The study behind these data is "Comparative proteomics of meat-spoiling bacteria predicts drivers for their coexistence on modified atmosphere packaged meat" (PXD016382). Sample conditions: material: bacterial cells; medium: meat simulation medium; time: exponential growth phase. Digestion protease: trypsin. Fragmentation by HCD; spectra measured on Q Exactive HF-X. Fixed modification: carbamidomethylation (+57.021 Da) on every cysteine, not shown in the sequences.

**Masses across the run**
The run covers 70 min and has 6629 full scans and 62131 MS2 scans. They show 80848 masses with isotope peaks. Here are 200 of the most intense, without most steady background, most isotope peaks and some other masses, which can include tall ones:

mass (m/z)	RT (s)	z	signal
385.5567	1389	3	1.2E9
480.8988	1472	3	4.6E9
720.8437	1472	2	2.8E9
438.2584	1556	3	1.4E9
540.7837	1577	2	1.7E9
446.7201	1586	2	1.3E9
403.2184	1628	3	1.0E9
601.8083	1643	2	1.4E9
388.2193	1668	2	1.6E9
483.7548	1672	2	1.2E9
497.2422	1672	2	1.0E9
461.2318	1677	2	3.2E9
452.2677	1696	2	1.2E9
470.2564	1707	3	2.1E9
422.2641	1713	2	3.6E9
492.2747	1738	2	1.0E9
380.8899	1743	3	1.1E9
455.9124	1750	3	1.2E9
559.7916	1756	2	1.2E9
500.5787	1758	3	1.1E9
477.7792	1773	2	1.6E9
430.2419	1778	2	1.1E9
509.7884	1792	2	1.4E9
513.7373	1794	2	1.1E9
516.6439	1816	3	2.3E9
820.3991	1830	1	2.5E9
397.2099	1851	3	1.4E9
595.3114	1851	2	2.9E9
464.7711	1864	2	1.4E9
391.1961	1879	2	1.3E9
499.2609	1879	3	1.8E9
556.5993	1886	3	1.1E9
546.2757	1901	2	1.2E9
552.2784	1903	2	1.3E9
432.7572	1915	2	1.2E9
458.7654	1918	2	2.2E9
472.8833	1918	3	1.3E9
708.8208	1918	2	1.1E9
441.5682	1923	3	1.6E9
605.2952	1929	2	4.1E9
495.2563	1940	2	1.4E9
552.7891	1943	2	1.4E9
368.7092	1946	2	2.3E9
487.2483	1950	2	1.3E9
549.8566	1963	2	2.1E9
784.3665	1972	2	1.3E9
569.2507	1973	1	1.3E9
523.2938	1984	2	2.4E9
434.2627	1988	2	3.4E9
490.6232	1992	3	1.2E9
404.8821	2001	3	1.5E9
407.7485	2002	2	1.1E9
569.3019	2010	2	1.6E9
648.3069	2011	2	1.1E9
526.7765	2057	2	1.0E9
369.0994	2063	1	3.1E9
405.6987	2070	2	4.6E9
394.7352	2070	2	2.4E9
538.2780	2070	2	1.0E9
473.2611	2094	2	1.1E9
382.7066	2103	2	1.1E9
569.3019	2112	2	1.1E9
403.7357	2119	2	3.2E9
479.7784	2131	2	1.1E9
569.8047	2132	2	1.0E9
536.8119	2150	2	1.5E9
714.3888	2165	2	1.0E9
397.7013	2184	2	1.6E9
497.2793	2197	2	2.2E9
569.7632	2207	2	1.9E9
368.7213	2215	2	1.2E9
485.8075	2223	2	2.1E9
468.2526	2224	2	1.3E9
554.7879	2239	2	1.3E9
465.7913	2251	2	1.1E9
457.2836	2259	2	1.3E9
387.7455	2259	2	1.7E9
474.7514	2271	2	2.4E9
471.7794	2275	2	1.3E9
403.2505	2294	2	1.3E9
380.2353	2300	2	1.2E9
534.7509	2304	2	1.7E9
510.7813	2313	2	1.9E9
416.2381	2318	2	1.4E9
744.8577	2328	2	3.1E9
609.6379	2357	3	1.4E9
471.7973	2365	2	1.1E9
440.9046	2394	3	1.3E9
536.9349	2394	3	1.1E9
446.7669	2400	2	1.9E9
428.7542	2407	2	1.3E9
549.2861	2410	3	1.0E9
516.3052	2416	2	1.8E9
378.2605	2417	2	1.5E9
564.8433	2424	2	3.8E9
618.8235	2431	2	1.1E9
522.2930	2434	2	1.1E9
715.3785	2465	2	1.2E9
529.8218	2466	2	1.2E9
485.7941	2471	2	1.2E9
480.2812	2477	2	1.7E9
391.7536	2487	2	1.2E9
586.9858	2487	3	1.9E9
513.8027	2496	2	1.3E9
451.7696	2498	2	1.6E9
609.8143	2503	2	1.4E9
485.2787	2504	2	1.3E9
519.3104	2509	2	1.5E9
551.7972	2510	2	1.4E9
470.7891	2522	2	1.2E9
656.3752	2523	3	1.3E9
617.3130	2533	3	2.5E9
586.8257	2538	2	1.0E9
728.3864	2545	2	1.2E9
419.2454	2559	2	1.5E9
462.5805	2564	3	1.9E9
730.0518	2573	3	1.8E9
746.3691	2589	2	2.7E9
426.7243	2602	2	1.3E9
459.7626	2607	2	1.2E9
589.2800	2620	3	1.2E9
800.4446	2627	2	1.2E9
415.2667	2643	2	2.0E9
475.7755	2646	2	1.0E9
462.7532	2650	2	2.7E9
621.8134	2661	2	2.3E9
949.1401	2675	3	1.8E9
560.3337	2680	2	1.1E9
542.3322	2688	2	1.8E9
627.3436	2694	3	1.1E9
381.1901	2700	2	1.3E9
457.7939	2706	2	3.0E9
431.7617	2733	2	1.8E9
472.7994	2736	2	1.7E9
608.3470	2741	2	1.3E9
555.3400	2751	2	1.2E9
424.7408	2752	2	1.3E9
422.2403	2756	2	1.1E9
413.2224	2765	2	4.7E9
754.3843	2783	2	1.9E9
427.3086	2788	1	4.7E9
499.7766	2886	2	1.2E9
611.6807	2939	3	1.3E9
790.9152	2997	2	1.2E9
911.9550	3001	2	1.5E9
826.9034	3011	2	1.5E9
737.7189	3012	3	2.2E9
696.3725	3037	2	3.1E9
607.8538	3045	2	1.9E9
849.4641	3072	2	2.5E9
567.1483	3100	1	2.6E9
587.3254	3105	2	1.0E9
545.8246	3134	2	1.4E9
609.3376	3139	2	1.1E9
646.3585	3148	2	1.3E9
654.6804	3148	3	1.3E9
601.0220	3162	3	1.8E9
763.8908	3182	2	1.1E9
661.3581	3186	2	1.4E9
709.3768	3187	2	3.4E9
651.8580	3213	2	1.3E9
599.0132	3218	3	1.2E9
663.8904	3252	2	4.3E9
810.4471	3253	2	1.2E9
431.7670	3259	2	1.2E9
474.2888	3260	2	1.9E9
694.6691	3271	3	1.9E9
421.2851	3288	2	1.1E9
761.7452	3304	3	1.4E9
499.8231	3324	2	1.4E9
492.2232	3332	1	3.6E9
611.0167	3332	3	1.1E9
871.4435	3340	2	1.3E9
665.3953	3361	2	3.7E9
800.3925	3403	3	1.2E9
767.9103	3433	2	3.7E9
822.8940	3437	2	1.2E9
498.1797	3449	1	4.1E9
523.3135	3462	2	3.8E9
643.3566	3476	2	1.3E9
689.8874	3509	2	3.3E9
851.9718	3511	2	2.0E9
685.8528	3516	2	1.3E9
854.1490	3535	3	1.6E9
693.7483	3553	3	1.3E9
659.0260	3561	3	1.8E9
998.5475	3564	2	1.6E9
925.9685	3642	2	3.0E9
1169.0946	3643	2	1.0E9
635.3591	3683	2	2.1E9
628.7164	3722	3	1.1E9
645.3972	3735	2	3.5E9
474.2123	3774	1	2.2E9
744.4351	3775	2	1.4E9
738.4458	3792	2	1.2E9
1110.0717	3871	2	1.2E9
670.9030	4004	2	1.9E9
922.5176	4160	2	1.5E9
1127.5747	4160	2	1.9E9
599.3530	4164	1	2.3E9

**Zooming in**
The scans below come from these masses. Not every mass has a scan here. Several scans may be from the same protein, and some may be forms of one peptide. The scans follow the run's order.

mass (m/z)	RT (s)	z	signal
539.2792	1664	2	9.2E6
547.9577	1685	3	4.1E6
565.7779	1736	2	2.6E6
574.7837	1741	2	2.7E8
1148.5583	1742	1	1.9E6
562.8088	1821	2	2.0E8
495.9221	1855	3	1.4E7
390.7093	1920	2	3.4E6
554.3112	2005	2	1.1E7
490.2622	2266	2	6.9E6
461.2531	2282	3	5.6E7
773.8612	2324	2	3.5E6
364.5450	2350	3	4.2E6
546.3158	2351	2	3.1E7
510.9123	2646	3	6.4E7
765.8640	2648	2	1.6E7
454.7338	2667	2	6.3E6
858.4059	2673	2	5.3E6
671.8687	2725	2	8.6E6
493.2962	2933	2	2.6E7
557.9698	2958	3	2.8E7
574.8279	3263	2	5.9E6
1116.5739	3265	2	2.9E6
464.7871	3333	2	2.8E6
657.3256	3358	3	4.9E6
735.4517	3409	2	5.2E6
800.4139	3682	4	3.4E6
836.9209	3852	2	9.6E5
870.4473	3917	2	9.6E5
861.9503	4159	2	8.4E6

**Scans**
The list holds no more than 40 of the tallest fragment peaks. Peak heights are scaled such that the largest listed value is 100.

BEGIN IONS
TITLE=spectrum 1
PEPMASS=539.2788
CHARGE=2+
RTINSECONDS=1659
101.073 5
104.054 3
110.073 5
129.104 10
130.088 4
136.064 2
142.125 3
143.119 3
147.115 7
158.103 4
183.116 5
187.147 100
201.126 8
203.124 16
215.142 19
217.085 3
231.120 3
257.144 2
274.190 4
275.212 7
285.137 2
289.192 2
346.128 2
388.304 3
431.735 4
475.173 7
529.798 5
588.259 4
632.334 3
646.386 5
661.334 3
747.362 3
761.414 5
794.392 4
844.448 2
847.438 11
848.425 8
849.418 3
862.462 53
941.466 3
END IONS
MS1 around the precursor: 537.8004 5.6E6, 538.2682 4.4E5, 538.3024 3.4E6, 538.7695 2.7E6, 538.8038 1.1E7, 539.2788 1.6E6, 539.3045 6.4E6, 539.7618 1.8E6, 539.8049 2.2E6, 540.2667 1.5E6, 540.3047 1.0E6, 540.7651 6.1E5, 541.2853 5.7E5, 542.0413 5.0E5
Fragment annotation: {"147.115": "y1", "661.334": "y6", "847.438": "y8", "231.120": "b2", "130.088": "y1-NH3", "203.124": "a2", "104.054": "M immonium"}
First choice: MVSVNTQGNK
Estimated confidence: good, 90%

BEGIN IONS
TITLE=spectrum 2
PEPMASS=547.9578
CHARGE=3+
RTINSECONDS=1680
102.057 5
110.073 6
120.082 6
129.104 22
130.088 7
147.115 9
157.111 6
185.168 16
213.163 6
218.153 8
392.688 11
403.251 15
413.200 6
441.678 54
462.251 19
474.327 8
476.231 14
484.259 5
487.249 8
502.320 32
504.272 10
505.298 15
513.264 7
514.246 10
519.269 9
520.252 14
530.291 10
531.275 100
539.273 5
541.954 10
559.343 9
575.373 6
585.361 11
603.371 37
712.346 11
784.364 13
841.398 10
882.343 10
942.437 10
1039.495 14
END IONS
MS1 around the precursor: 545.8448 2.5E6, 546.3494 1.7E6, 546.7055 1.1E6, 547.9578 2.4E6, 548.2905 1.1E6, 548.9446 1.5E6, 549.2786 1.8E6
Fragment annotation: {"147.115": "y1", "218.153": "y2", "484.259": "y4", "712.346": "y6", "841.398": "y7", "942.437": "y8", "1039.495": "y9", "520.252": "y9^2", "403.251": "b3", "502.320": "b4", "603.371": "b5", "129.104": "y1-H2O", "130.088": "y1-NH3", "585.361": "b5-H2O", "474.327": "a4", "575.373": "a5", "541.954": "parent-H2O^3", "102.057": "E immonium", "110.073": "H immonium", "120.082": "F immonium"}
First choice: RVFVTPTENNHEAK
Estimated confidence: firm, 99%

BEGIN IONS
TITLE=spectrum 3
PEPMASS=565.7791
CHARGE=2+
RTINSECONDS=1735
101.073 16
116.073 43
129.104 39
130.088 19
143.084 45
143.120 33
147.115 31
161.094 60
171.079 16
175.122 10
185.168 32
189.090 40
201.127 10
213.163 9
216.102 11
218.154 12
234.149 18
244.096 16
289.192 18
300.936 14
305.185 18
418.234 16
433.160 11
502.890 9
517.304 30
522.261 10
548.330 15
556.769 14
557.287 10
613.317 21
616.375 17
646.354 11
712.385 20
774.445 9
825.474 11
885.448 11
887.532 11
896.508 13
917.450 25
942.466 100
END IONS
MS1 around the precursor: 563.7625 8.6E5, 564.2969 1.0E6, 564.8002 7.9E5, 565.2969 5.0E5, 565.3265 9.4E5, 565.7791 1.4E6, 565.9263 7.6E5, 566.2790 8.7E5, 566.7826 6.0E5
Fragment annotation: {"147.115": "y1", "218.154": "y2", "289.192": "y3", "418.234": "y4", "517.304": "y5", "616.375": "y6", "885.448": "y9", "942.466": "y10", "522.261": "y11^2", "189.090": "b2", "129.104": "y1-H2O", "130.088": "y1-NH3", "201.127": "y2-NH3", "171.079": "b2-H2O", "161.094": "a2", "556.769": "parent-H2O^2", "143.084": "AA internal"}
First choice: STGD(-h2o)GDVVEAAK
Estimated confidence: tentative, 45%
Other candidates: STGDGD(-h2o)VVEAAK - tentative, 45%
Too few site-determining ions to place the modification firmly.

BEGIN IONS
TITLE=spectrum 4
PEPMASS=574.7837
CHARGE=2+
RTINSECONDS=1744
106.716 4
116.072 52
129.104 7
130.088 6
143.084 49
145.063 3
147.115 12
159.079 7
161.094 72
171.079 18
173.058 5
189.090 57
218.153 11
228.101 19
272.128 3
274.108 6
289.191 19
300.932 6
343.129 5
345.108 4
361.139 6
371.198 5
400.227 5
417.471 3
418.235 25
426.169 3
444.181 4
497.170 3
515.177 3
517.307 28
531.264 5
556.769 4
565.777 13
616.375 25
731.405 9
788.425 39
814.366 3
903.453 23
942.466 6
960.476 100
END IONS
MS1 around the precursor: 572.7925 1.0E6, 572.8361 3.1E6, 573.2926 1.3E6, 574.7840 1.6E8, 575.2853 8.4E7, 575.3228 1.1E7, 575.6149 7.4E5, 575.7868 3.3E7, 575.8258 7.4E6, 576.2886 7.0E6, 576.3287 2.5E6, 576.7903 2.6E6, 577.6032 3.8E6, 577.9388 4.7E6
Fragment annotation: {"147.115": "y1", "218.153": "y2", "289.191": "y3", "418.235": "y4", "517.307": "y5", "616.375": "y6", "731.405": "y7", "788.425": "y8", "903.453": "y9", "960.476": "y10", "531.264": "y11^2", "189.090": "b2", "361.139": "b4", "129.104": "y1-H2O", "130.088": "y1-NH3", "400.227": "y4-H2O", "942.466": "y10-H2O", "171.079": "b2-H2O", "228.101": "b3-H2O", "343.129": "b4-H2O", "515.177": "b6-H2O", "161.094": "a2", "565.777": "parent-H2O^2", "143.084": "AA internal", "145.063": "GD-CO internal", "159.079": "TG internal", "173.058": "GD internal", "272.128": "GDV internal", "274.108": "TGD internal", "345.108": "GDGD internal", "371.198": "GDVV internal"}
First choice: STGDGDVVEAAK
Estimated confidence: firm, 99%

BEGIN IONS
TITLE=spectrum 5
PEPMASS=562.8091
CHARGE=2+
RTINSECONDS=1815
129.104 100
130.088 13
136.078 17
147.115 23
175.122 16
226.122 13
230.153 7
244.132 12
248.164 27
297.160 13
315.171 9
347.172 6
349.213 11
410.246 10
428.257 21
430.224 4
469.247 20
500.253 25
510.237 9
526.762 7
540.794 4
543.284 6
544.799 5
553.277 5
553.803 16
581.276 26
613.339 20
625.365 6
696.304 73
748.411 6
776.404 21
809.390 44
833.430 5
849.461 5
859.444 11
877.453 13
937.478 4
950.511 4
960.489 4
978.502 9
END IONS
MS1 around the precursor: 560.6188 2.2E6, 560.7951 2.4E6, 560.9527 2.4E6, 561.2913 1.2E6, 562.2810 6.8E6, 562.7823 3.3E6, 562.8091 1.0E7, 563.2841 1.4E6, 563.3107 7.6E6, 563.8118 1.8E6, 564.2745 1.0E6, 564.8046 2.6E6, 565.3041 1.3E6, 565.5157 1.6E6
Fragment annotation: {"147.115": "y1", "248.164": "y2", "349.213": "y3", "625.365": "y5", "500.253": "b4", "613.339": "b5", "776.404": "b6", "877.453": "b7", "978.502": "b8", "129.104": "y1-H2O", "130.088": "y1-NH3", "230.153": "y2-H2O", "859.444": "b7-H2O", "430.224": "b7-H2O^2", "960.489": "b8-H2O", "748.411": "a6", "849.461": "a7", "950.511": "a8", "553.803": "parent-H2O^2", "136.078": "Y immonium"}
First choice: RVEDIYTTK
Estimated confidence: firm, 99%

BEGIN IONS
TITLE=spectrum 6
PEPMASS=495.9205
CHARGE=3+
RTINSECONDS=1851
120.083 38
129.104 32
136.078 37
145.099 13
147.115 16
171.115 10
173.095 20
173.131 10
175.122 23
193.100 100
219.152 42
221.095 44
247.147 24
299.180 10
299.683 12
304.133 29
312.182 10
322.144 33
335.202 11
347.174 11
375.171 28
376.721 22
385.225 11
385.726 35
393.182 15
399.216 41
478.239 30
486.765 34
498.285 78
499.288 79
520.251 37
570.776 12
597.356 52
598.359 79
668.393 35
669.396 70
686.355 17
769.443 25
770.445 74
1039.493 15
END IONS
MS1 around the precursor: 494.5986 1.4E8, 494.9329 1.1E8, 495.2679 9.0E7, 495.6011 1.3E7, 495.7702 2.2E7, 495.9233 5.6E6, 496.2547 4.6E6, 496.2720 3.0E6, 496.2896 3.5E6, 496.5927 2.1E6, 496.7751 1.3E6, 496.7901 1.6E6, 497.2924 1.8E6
Relative to scan 2, the neutral mass is about 156.11 Da lighter. Recurring here: that scan's y1, y9 and y9^2.
Fragment annotation: {"147.115": "y1", "1039.493": "y9", "520.251": "y9^2", "570.776": "y10^2", "247.147": "b2", "129.104": "y1-H2O", "219.152": "a2", "120.083": "F immonium"}
First choice: VFVTPTENNHEAK
Estimated confidence: good, 90%

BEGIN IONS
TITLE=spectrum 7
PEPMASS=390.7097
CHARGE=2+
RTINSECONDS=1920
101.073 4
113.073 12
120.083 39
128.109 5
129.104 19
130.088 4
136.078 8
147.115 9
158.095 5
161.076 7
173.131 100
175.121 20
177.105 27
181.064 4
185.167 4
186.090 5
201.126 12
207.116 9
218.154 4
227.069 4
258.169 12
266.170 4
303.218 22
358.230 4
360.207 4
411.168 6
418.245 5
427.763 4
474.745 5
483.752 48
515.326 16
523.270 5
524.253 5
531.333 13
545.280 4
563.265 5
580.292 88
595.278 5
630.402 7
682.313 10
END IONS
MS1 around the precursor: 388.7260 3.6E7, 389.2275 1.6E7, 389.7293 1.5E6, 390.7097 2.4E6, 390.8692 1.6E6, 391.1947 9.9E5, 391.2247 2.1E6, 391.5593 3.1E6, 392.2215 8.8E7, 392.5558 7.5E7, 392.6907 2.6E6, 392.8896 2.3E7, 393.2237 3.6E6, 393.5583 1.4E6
Fragment annotation: no assignments
First choice: unassigned

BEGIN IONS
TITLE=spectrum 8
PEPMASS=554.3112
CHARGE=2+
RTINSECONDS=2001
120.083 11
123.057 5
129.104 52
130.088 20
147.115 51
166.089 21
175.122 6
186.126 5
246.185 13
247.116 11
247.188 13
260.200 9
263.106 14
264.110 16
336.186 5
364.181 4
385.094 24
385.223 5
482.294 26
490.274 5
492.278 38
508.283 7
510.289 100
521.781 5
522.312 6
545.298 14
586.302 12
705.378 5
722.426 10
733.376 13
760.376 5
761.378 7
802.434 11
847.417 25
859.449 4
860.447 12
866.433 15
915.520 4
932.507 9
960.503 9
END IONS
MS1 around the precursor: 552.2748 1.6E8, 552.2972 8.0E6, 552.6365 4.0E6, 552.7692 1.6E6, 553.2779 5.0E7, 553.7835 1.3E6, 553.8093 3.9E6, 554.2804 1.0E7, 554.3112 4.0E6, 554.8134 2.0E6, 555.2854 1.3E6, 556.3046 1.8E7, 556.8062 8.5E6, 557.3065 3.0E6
Fragment annotation: no assignments
First choice: unassigned

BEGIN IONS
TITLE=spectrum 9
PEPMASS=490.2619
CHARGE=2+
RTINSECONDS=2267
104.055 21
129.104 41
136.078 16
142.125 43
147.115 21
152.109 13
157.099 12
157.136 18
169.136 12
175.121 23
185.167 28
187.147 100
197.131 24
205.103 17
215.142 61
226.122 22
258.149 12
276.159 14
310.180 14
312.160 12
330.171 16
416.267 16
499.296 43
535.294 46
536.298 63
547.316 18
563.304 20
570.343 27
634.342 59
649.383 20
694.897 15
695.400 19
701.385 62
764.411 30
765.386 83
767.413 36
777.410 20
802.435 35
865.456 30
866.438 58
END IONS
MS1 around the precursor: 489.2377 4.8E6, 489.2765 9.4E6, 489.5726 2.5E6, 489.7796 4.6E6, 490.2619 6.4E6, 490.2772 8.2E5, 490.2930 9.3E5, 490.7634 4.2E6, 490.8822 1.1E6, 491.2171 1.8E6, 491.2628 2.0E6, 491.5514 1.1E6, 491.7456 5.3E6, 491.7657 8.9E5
Fragment annotation: {"175.121": "y1", "416.267": "y3", "563.304": "y4", "634.342": "y5", "765.386": "y6", "866.438": "y7", "215.142": "b2", "570.343": "y5-CH4SO", "701.385": "y6-CH4SO", "802.435": "y7-CH4SO", "197.131": "b2-H2O", "187.147": "a2", "104.055": "M immonium"}
First choice: ITMAM(ox)IQR
Estimated confidence: firm, 99%

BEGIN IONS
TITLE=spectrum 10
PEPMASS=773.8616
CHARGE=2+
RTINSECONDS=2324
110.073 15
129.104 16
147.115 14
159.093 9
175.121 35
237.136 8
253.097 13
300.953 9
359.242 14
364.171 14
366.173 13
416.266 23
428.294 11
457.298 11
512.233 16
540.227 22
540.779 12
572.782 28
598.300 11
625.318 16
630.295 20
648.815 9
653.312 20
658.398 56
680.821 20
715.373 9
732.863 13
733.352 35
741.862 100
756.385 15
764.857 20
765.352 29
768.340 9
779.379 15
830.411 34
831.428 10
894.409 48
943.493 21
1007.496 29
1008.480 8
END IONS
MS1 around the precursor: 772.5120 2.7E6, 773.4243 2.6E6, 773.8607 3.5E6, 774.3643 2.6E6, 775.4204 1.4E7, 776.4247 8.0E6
Fragment annotation: {"175.121": "y1", "416.266": "y3", "779.379": "y6", "894.409": "y7", "1007.496": "y8", "572.782": "y9^2", "630.295": "y10^2", "680.821": "y11^2", "540.227": "b4", "653.312": "b5", "768.340": "b6", "830.411": "y7-CH4SO", "943.493": "y8-CH4SO", "540.779": "y9-CH4SO^2", "598.300": "y10-CH4SO^2", "512.233": "a4", "625.318": "a5", "741.862": "parent-CH4SO^2", "764.857": "parent-H2O^2", "765.352": "parent-NH3^2", "253.097": "DH internal", "110.073": "H immonium", "159.093": "W immonium"}
First choice: WTDHIDTM(ox)DQLR
Estimated confidence: firm, 99%

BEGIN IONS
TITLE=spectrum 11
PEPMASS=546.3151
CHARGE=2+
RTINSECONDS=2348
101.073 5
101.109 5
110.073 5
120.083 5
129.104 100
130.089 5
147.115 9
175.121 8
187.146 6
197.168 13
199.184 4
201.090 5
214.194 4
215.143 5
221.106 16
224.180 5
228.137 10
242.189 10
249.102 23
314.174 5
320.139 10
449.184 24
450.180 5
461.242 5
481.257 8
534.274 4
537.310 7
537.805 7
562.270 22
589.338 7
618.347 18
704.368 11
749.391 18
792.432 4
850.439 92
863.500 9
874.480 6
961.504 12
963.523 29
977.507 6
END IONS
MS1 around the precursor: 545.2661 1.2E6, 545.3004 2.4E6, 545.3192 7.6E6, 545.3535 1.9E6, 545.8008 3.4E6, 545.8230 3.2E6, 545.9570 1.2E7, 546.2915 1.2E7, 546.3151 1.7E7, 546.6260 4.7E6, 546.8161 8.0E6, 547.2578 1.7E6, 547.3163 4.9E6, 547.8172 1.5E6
Fragment annotation: {"175.121": "y1", "618.347": "y5", "749.391": "y6", "850.439": "y7", "963.523": "y8", "242.189": "b2", "224.180": "b2-H2O", "101.109": "a1", "214.194": "a2", "537.310": "parent-H2O^2", "537.805": "parent-NH3^2", "101.073": "Q immonium"}
First choice: KITMAMIQR
Estimated confidence: firm, 99%

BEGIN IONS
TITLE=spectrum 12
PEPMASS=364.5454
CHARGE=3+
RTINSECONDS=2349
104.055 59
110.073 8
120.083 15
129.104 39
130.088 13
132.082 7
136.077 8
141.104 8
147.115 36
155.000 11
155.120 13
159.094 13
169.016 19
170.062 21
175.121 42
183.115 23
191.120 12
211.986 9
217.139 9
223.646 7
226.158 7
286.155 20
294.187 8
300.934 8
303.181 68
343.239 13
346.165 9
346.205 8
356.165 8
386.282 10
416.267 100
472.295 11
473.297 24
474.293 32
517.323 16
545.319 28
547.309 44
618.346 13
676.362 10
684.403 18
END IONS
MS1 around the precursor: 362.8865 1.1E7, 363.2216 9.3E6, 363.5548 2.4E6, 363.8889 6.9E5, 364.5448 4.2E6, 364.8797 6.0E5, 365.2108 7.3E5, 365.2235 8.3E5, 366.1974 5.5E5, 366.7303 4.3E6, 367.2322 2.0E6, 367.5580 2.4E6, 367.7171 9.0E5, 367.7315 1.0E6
Fragment annotation: {"175.121": "y1", "303.181": "y2", "416.267": "y3", "547.309": "y4", "618.346": "y5", "343.239": "b3", "545.319": "b5", "676.362": "b6", "286.155": "y2-NH3", "517.323": "a5", "104.055": "M immonium"}
First choice: KITMAMIQR
Estimated confidence: firm, 99%

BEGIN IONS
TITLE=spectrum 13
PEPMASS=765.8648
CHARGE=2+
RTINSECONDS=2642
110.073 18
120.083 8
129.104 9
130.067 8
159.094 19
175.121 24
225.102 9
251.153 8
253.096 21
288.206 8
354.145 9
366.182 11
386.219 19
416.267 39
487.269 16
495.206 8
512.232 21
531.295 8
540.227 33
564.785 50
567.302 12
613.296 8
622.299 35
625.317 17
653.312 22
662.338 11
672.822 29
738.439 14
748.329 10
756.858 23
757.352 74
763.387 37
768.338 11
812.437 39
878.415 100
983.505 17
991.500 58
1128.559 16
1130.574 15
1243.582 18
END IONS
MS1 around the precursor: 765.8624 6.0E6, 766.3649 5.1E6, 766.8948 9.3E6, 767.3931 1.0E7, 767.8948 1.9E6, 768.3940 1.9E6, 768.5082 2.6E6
Relative to scan 10, this peptide measures about 15.99 Da lighter. Shared peaks include scan 10's b4, b5, b6, y1 and y3. Moved by the same mass, divided by the ion's charge: scan 10's y6 to 763.387, y7 to 878.415, y8 to 991.500, y9^2 to 564.785, y10^2 to 622.299.
Fragment annotation: {"175.121": "y1", "288.206": "y2", "416.267": "y3", "531.295": "y4", "662.338": "y5", "763.387": "y6", "878.415": "y7", "991.500": "y8", "1128.559": "y9", "564.785": "y9^2", "1243.582": "y10", "622.299": "y10^2", "672.822": "y11^2", "540.227": "b4", "653.312": "b5", "768.338": "b6", "613.296": "y10-H2O^2", "512.232": "a4", "625.317": "a5", "756.858": "parent-H2O^2", "757.352": "parent-NH3^2", "225.102": "DH-CO internal", "251.153": "HI internal", "253.096": "DH internal", "354.145": "TDH internal", "366.182": "DHI internal", "110.073": "H immonium", "159.094": "W immonium"}
First choice: WTDHIDTMDQLR
Estimated confidence: firm, 99%

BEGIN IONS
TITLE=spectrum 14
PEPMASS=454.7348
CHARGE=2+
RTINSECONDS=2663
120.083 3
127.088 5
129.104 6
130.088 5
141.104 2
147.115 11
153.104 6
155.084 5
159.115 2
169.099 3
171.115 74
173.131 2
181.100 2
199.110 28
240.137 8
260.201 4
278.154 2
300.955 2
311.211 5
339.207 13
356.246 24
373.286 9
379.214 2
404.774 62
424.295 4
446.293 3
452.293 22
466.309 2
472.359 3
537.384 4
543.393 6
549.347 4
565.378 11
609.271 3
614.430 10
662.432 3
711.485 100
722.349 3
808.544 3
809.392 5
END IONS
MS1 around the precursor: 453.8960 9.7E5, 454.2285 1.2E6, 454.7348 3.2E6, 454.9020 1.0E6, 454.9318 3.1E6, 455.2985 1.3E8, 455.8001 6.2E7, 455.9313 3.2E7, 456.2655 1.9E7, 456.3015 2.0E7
Fragment annotation: {"379.214": "y3", "609.271": "y5", "722.349": "y6", "809.392": "y7", "169.099": "b2-H2O", "159.115": "a2", "120.083": "F immonium"}
First choice: VSLDDFGR
Estimated confidence: good, 90%

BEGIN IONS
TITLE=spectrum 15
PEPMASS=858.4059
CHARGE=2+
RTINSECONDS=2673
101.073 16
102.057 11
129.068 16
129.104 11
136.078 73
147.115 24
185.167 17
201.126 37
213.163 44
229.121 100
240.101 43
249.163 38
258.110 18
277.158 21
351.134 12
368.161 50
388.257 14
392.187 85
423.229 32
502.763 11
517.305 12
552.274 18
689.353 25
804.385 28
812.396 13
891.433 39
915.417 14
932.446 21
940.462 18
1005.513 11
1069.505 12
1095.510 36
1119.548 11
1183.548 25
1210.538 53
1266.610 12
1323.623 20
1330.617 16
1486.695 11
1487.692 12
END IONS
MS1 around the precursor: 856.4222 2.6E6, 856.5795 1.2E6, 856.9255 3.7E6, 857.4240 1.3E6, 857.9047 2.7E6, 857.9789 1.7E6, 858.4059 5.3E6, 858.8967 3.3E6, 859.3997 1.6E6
Fragment annotation: {"147.115": "y1", "423.229": "y3", "552.274": "y4", "812.396": "y6", "940.462": "y7", "1069.505": "y8", "1183.548": "y9", "1330.617": "y10", "129.104": "y1-H2O", "1119.548": "y9-CH4SO", "1266.610": "y10-CH4SO", "102.057": "a1", "101.073": "Q immonium"}
First choice: EKQFNEQM(ox)LEFEK
Estimated confidence: good, 90%
Apparently also in the isolation window: VEYLDYQDGDEAGIK (2+, m/z 857.89): b2 229.121, b3 392.187, y5 517.305, y7 689.353, y8 804.385, y9 932.446, y10 1095.510, y11 1210.538, y12 1323.623, y13 1486.695

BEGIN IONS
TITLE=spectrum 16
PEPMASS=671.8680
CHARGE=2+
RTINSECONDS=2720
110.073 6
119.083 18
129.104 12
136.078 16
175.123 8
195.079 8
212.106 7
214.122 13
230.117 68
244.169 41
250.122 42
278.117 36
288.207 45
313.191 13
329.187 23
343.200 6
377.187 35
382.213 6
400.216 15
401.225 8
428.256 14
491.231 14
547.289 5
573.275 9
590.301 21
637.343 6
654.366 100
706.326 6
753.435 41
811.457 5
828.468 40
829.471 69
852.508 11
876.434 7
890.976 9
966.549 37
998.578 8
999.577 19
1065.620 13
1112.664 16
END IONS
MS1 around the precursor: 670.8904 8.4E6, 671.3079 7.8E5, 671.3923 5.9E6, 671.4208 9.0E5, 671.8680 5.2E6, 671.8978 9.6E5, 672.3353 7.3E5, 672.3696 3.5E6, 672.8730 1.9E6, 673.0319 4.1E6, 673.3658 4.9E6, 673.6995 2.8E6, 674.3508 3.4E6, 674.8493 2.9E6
Fragment annotation: {"175.123": "y1", "288.207": "y2", "654.366": "y6", "753.435": "y7", "852.508": "y8", "966.549": "y9", "1065.620": "y10", "278.117": "b2", "377.187": "b3", "491.231": "b4", "590.301": "b5", "637.343": "y6-NH3", "573.275": "b5-NH3", "250.122": "a2", "214.122": "VN internal", "313.191": "VNV internal", "136.078": "Y immonium"}
First choice: NYVNVVPPGDIR
Estimated confidence: firm, 99%

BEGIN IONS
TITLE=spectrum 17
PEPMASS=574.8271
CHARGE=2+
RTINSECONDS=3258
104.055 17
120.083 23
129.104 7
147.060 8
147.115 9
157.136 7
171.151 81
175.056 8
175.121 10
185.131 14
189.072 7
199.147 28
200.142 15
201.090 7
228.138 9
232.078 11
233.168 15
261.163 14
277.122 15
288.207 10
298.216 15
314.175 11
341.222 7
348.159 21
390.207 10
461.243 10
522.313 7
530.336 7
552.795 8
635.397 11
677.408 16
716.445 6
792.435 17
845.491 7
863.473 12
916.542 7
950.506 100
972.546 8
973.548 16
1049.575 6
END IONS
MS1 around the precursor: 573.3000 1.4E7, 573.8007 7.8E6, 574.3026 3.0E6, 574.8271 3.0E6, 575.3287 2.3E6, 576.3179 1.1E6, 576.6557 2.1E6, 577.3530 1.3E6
Fragment annotation: {"175.121": "y1", "288.207": "y2", "530.336": "y4", "677.408": "y5", "792.435": "y6", "863.473": "y7", "950.506": "y8", "1049.575": "y9", "199.147": "b2", "171.151": "a2", "233.168": "FL-CO internal", "261.163": "FL internal", "390.207": "FLE internal", "120.083": "F immonium"}
First choice: VVSADFLELR
Estimated confidence: firm, 99%

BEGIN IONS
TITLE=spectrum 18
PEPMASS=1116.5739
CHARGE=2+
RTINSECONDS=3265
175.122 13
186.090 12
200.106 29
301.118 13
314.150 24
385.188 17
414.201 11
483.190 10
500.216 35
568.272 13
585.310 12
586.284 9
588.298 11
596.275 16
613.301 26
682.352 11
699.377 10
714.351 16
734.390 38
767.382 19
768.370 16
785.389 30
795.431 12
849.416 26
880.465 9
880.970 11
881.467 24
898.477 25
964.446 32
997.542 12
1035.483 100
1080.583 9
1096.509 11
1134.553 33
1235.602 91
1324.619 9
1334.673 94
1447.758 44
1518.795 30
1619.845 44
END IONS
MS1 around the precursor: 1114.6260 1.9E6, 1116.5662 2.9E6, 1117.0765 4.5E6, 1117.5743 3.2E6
Fragment annotation: {"175.122": "y1", "734.390": "y8", "849.416": "y9", "964.446": "y10", "1035.483": "y11", "1134.553": "y12", "1235.602": "y13", "1334.673": "y14", "1447.758": "y15", "1518.795": "y16", "1619.845": "y17", "200.106": "b2", "314.150": "b3", "385.188": "b4", "500.216": "b5", "613.301": "b6", "714.351": "b7", "785.389": "b8", "898.477": "b9", "997.542": "b10", "483.190": "b5-NH3", "596.275": "b6-NH3", "767.382": "b8-H2O", "880.465": "b9-H2O", "1080.583": "b11-H2O", "585.310": "a6", "186.090": "NA internal", "301.118": "NAD internal", "414.201": "NADI internal"}
First choice: AQNADITAIVTVADDGGSSGTLR
Estimated confidence: firm, 99%

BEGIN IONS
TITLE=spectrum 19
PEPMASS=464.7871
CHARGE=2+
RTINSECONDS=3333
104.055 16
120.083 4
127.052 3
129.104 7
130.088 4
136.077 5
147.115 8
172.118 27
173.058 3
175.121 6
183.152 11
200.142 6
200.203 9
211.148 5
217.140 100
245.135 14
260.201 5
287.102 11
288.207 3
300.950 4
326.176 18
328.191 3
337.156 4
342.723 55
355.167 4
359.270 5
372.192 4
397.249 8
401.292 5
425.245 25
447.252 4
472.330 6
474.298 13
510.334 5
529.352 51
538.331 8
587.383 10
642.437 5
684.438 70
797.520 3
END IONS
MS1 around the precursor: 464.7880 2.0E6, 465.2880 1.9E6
Fragment annotation: {"147.115": "y1", "260.201": "y2", "359.270": "y3", "474.298": "y4", "587.383": "y5", "684.438": "y6", "342.723": "y6^2", "797.520": "y7", "245.135": "b2", "129.104": "y1-H2O", "130.088": "y1-NH3", "217.140": "a2", "183.152": "LP-CO internal", "211.148": "LP internal", "326.176": "PID internal", "328.191": "IDV internal", "425.245": "PIDV internal", "538.331": "PIDVL internal", "104.055": "M immonium"}
First choice: MLPIDVLK
Estimated confidence: firm, 99%

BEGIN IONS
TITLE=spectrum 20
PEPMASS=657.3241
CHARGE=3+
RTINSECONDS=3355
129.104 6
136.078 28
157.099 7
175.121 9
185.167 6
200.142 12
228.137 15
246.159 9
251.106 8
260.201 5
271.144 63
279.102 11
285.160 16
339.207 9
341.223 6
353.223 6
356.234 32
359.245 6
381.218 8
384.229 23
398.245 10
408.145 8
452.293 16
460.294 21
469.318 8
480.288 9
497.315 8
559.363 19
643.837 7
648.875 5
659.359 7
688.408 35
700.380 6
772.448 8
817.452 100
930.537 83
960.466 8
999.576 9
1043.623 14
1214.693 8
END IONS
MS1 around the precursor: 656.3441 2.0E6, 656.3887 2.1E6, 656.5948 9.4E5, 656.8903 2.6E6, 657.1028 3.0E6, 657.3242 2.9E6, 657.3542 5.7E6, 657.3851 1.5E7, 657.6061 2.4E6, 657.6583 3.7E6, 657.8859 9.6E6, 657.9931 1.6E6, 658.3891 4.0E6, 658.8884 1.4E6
Fragment annotation: {"175.121": "y1", "960.466": "y8", "643.837": "y11^2", "700.380": "y12^2", "279.102": "b2", "408.145": "b3", "251.106": "a2", "136.078": "Y immonium"}
First choice: YDEYLVQVSHDFEGLR
Estimated confidence: good, 90%
Apparently also in the isolation window: VGNLLEEVTIAR (2+, m/z 657.39): b2 157.099, y2 246.159, b3 271.144, y3 359.245, b4 384.229, y4 460.294, b5 497.315, y5 559.363, y6 688.408, y7 817.452, y8 930.537, y9 1043.623, y11 1214.693

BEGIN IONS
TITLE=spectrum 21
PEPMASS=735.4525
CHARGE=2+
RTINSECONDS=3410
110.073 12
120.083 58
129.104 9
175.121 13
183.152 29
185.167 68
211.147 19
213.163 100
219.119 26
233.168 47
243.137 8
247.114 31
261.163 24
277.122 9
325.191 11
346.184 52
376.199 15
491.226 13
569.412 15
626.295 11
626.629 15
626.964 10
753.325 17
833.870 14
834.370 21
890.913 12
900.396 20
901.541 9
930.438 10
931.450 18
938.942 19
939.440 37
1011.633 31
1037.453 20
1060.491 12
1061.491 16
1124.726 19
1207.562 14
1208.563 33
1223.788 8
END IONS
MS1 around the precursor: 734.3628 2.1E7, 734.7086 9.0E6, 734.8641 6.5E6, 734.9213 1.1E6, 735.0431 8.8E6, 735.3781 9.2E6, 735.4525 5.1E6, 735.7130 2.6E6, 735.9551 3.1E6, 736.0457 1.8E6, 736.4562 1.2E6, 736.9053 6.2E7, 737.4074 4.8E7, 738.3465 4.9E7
Fragment annotation: {"569.412": "y5", "1011.633": "y11", "1124.726": "y12", "1223.788": "y13", "247.114": "b2", "346.184": "b3", "129.104": "y1-H2O", "219.119": "a2"}
First choice: M(ox)VVIGGGTGLPVILK
Estimated confidence: good, 90%

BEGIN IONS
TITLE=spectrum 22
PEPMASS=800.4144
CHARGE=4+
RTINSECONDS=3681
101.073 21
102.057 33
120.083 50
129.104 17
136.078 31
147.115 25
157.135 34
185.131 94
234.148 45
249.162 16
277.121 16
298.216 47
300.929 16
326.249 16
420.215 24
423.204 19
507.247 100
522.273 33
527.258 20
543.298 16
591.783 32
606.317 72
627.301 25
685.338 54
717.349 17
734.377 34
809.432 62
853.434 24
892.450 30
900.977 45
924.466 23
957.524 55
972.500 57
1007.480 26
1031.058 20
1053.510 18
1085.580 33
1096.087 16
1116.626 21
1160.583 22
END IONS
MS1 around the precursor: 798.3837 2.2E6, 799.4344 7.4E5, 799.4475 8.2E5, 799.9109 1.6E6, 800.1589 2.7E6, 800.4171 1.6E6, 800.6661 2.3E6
Fragment annotation: {"147.115": "y1", "234.148": "y2", "420.215": "y4", "507.247": "y5", "606.317": "y6", "734.377": "y7", "892.450": "y9", "1007.480": "y10", "423.204": "b4", "522.273": "b5", "685.338": "b6", "853.434": "b8", "924.466": "b9", "1053.510": "b10", "527.258": "b10^2", "591.783": "b11^2", "627.301": "b12^2", "900.977": "b17^2", "957.524": "b18^2", "1031.058": "b19^2", "129.104": "y1-H2O", "717.349": "y7-NH3", "157.135": "AL-CO internal", "185.131": "AL internal", "277.121": "FE internal", "298.216": "ALI internal", "101.073": "Q immonium", "102.057": "E immonium", "120.083": "F immonium", "136.078": "Y immonium"}
First choice: VEGHVYPAAEEALILHAIFEDGTQVSGESK picked at isotope +2
Estimated confidence: firm, 99%

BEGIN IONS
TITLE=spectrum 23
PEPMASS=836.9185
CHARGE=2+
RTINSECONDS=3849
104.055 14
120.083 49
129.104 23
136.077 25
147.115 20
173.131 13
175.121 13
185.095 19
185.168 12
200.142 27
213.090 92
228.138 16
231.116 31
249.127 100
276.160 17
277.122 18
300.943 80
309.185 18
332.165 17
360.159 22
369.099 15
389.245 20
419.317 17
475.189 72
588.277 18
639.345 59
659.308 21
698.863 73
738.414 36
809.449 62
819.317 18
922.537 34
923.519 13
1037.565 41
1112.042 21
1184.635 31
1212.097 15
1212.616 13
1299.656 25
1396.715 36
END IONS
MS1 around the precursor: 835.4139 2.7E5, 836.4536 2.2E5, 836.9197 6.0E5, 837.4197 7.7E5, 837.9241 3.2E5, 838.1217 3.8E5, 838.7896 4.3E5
Fragment annotation: {"147.115": "y1", "276.160": "y2", "389.245": "y3", "639.345": "y5", "738.414": "y6", "809.449": "y7", "922.537": "y8", "1037.565": "y9", "1184.635": "y10", "1299.656": "y11", "1396.715": "y12", "698.863": "y12^2", "277.122": "b2", "129.104": "y1-H2O", "249.127": "a2", "185.095": "PD-CO internal", "213.090": "PD internal", "360.159": "FPD internal", "475.189": "PDFD internal", "588.277": "PDFDL internal", "659.308": "PDFDLA internal", "120.083": "F immonium", "136.077": "Y immonium"}
First choice: EFPDFDLAVSYLEK
Estimated confidence: firm, 99%

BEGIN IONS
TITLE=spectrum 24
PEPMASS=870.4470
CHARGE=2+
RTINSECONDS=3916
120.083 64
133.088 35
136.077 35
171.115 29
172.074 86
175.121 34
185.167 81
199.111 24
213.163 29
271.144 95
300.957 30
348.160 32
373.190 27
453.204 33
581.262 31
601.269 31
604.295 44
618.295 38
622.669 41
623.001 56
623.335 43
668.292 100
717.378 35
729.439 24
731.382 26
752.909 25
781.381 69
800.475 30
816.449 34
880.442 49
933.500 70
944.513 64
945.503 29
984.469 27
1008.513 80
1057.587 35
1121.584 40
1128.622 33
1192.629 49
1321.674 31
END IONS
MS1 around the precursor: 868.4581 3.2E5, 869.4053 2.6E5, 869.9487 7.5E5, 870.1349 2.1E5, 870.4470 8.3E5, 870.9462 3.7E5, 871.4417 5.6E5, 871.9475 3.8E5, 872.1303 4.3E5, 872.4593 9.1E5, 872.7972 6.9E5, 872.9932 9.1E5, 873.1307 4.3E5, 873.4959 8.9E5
Fragment annotation: {"175.121": "y1", "453.204": "y3", "581.262": "y4", "668.292": "y5", "781.381": "y6", "880.442": "y7", "1008.513": "y8", "1121.584": "y9", "1192.629": "y10", "1321.674": "y11", "172.074": "b2", "271.144": "b3", "618.295": "b6", "731.382": "b7", "604.295": "y5-CH4SO", "717.378": "y6-CH4SO", "816.449": "y7-CH4SO", "944.513": "y8-CH4SO", "601.269": "b6-NH3", "185.167": "VL-CO internal", "213.163": "VL internal", "348.160": "FEA internal", "120.083": "F immonium"}
First choice: GNVFEAIQVLSQMM(ox)R picked at isotope +1
Estimated confidence: tentative, 60%
Other candidates: GNVFEAIQVLSQM(ox)MR picked at isotope +1 - tentative, 40%
Too few site-determining ions to place the modification firmly.

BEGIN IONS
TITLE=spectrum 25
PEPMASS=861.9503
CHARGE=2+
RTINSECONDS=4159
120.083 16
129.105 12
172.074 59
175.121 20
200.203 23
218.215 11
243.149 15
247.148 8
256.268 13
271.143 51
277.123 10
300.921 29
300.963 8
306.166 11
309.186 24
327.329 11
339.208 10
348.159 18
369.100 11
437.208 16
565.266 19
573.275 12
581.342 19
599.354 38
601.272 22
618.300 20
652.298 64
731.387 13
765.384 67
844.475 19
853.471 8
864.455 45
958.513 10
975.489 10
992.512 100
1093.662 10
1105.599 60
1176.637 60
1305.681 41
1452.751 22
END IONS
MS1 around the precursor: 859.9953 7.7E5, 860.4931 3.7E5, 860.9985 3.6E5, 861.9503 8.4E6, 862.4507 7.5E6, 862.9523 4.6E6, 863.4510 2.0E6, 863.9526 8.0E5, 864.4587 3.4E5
Fragment annotation: {"175.121": "y1", "306.166": "y2", "437.208": "y3", "565.266": "y4", "652.298": "y5", "765.384": "y6", "864.455": "y7", "992.512": "y8", "1105.599": "y9", "1176.637": "y10", "1305.681": "y11", "1452.751": "y12", "172.074": "b2", "271.143": "b3", "618.300": "b6", "731.387": "b7", "958.513": "b9", "975.489": "y8-NH3", "601.272": "b6-NH3", "243.149": "a3", "247.148": "VF internal", "277.123": "FE internal", "348.159": "FEA internal", "120.083": "F immonium"}
First choice: GNVFEAIQVLSQMMR
Estimated confidence: firm, 99%

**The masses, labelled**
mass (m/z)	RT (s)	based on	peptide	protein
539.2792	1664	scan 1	MVSVNTQGNK	secA
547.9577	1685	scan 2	RVFVTPTENNHEAK	Putative gluconeogenesis factor (A0AAW9K2P0)
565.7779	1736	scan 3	STGD(-h2o)GDVVEAAK (site uncertain)	secA
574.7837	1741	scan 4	STGDGDVVEAAK	secA
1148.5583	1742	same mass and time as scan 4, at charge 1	STGDGDVVEAAK	secA
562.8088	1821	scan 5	RVEDIYTTK	secA
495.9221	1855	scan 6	VFVTPTENNHEAK	Putative gluconeogenesis factor (A0AAW9K2P0)
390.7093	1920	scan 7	unassigned	-
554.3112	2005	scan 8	unassigned	-
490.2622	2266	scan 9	ITMAM(ox)IQR	secA
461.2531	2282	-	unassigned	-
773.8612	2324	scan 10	WTDHIDTM(ox)DQLR	secA
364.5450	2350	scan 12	KITMAMIQR	secA
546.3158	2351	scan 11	KITMAMIQR	secA
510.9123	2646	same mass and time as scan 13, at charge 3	WTDHIDTMDQLR	secA
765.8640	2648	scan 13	WTDHIDTMDQLR	secA
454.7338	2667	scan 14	VSLDDFGR	EAL domain-containing protein (A0AAW9K4R6)
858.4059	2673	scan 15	EKQFNEQM(ox)LEFEK	secA
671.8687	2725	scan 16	NYVNVVPPGDIR	Putative gluconeogenesis factor (A0AAW9K2P0)
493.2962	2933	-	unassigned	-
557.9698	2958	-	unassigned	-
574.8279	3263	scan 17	VVSADFLELR	Putative gluconeogenesis factor (A0AAW9K2P0)
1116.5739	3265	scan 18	AQNADITAIVTVADDGGSSGTLR	Putative gluconeogenesis factor (A0AAW9K2P0)
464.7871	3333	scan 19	MLPIDVLK	EAL domain-containing protein (A0AAW9K4R6)
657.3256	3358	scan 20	YDEYLVQVSHDFEGLR	Putative gluconeogenesis factor (A0AAW9K2P0)
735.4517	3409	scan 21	M(ox)VVIGGGTGLPVILK	Putative gluconeogenesis factor (A0AAW9K2P0)
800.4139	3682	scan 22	VEGHVYPAAEEALILHAIFEDGTQVSGESK picked at isotope +2	Putative gluconeogenesis factor (A0AAW9K2P0)
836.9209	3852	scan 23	EFPDFDLAVSYLEK	EAL domain-containing protein (A0AAW9K4R6)
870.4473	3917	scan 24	GNVFEAIQVLSQMM(ox)R picked at isotope +1 (site uncertain)	Putative gluconeogenesis factor (A0AAW9K2P0)
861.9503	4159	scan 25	GNVFEAIQVLSQMMR	Putative gluconeogenesis factor (A0AAW9K2P0)

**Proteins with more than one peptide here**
- Scans 1, 3, 4, 5, 9, 10, 11, 12, 13 and 15: 7 peptides of Protein translocase subunit SecA (secA, A0AAW9JZ44). These scans cover residues 627-635, 640-649, 691-712, 723-734 and 796-807 of its 839 residues.
- Scans 2, 6, 16, 17, 18, 20, 21, 22, 24 and 25: 9 peptides of Putative gluconeogenesis factor (RAK27_08760, A0AAW9K2P0). These scans cover residues 12-26, 30-64, 110-154, 164-177, 277-292 and 298-307 of its 331 residues.
- Scans 14, 19 and 23: 3 peptides of EAL domain-containing protein (RAK27_01445, A0AAW9K4R6). These scans cover residues 129-142, 150-157 and 167-174 of its 252 residues.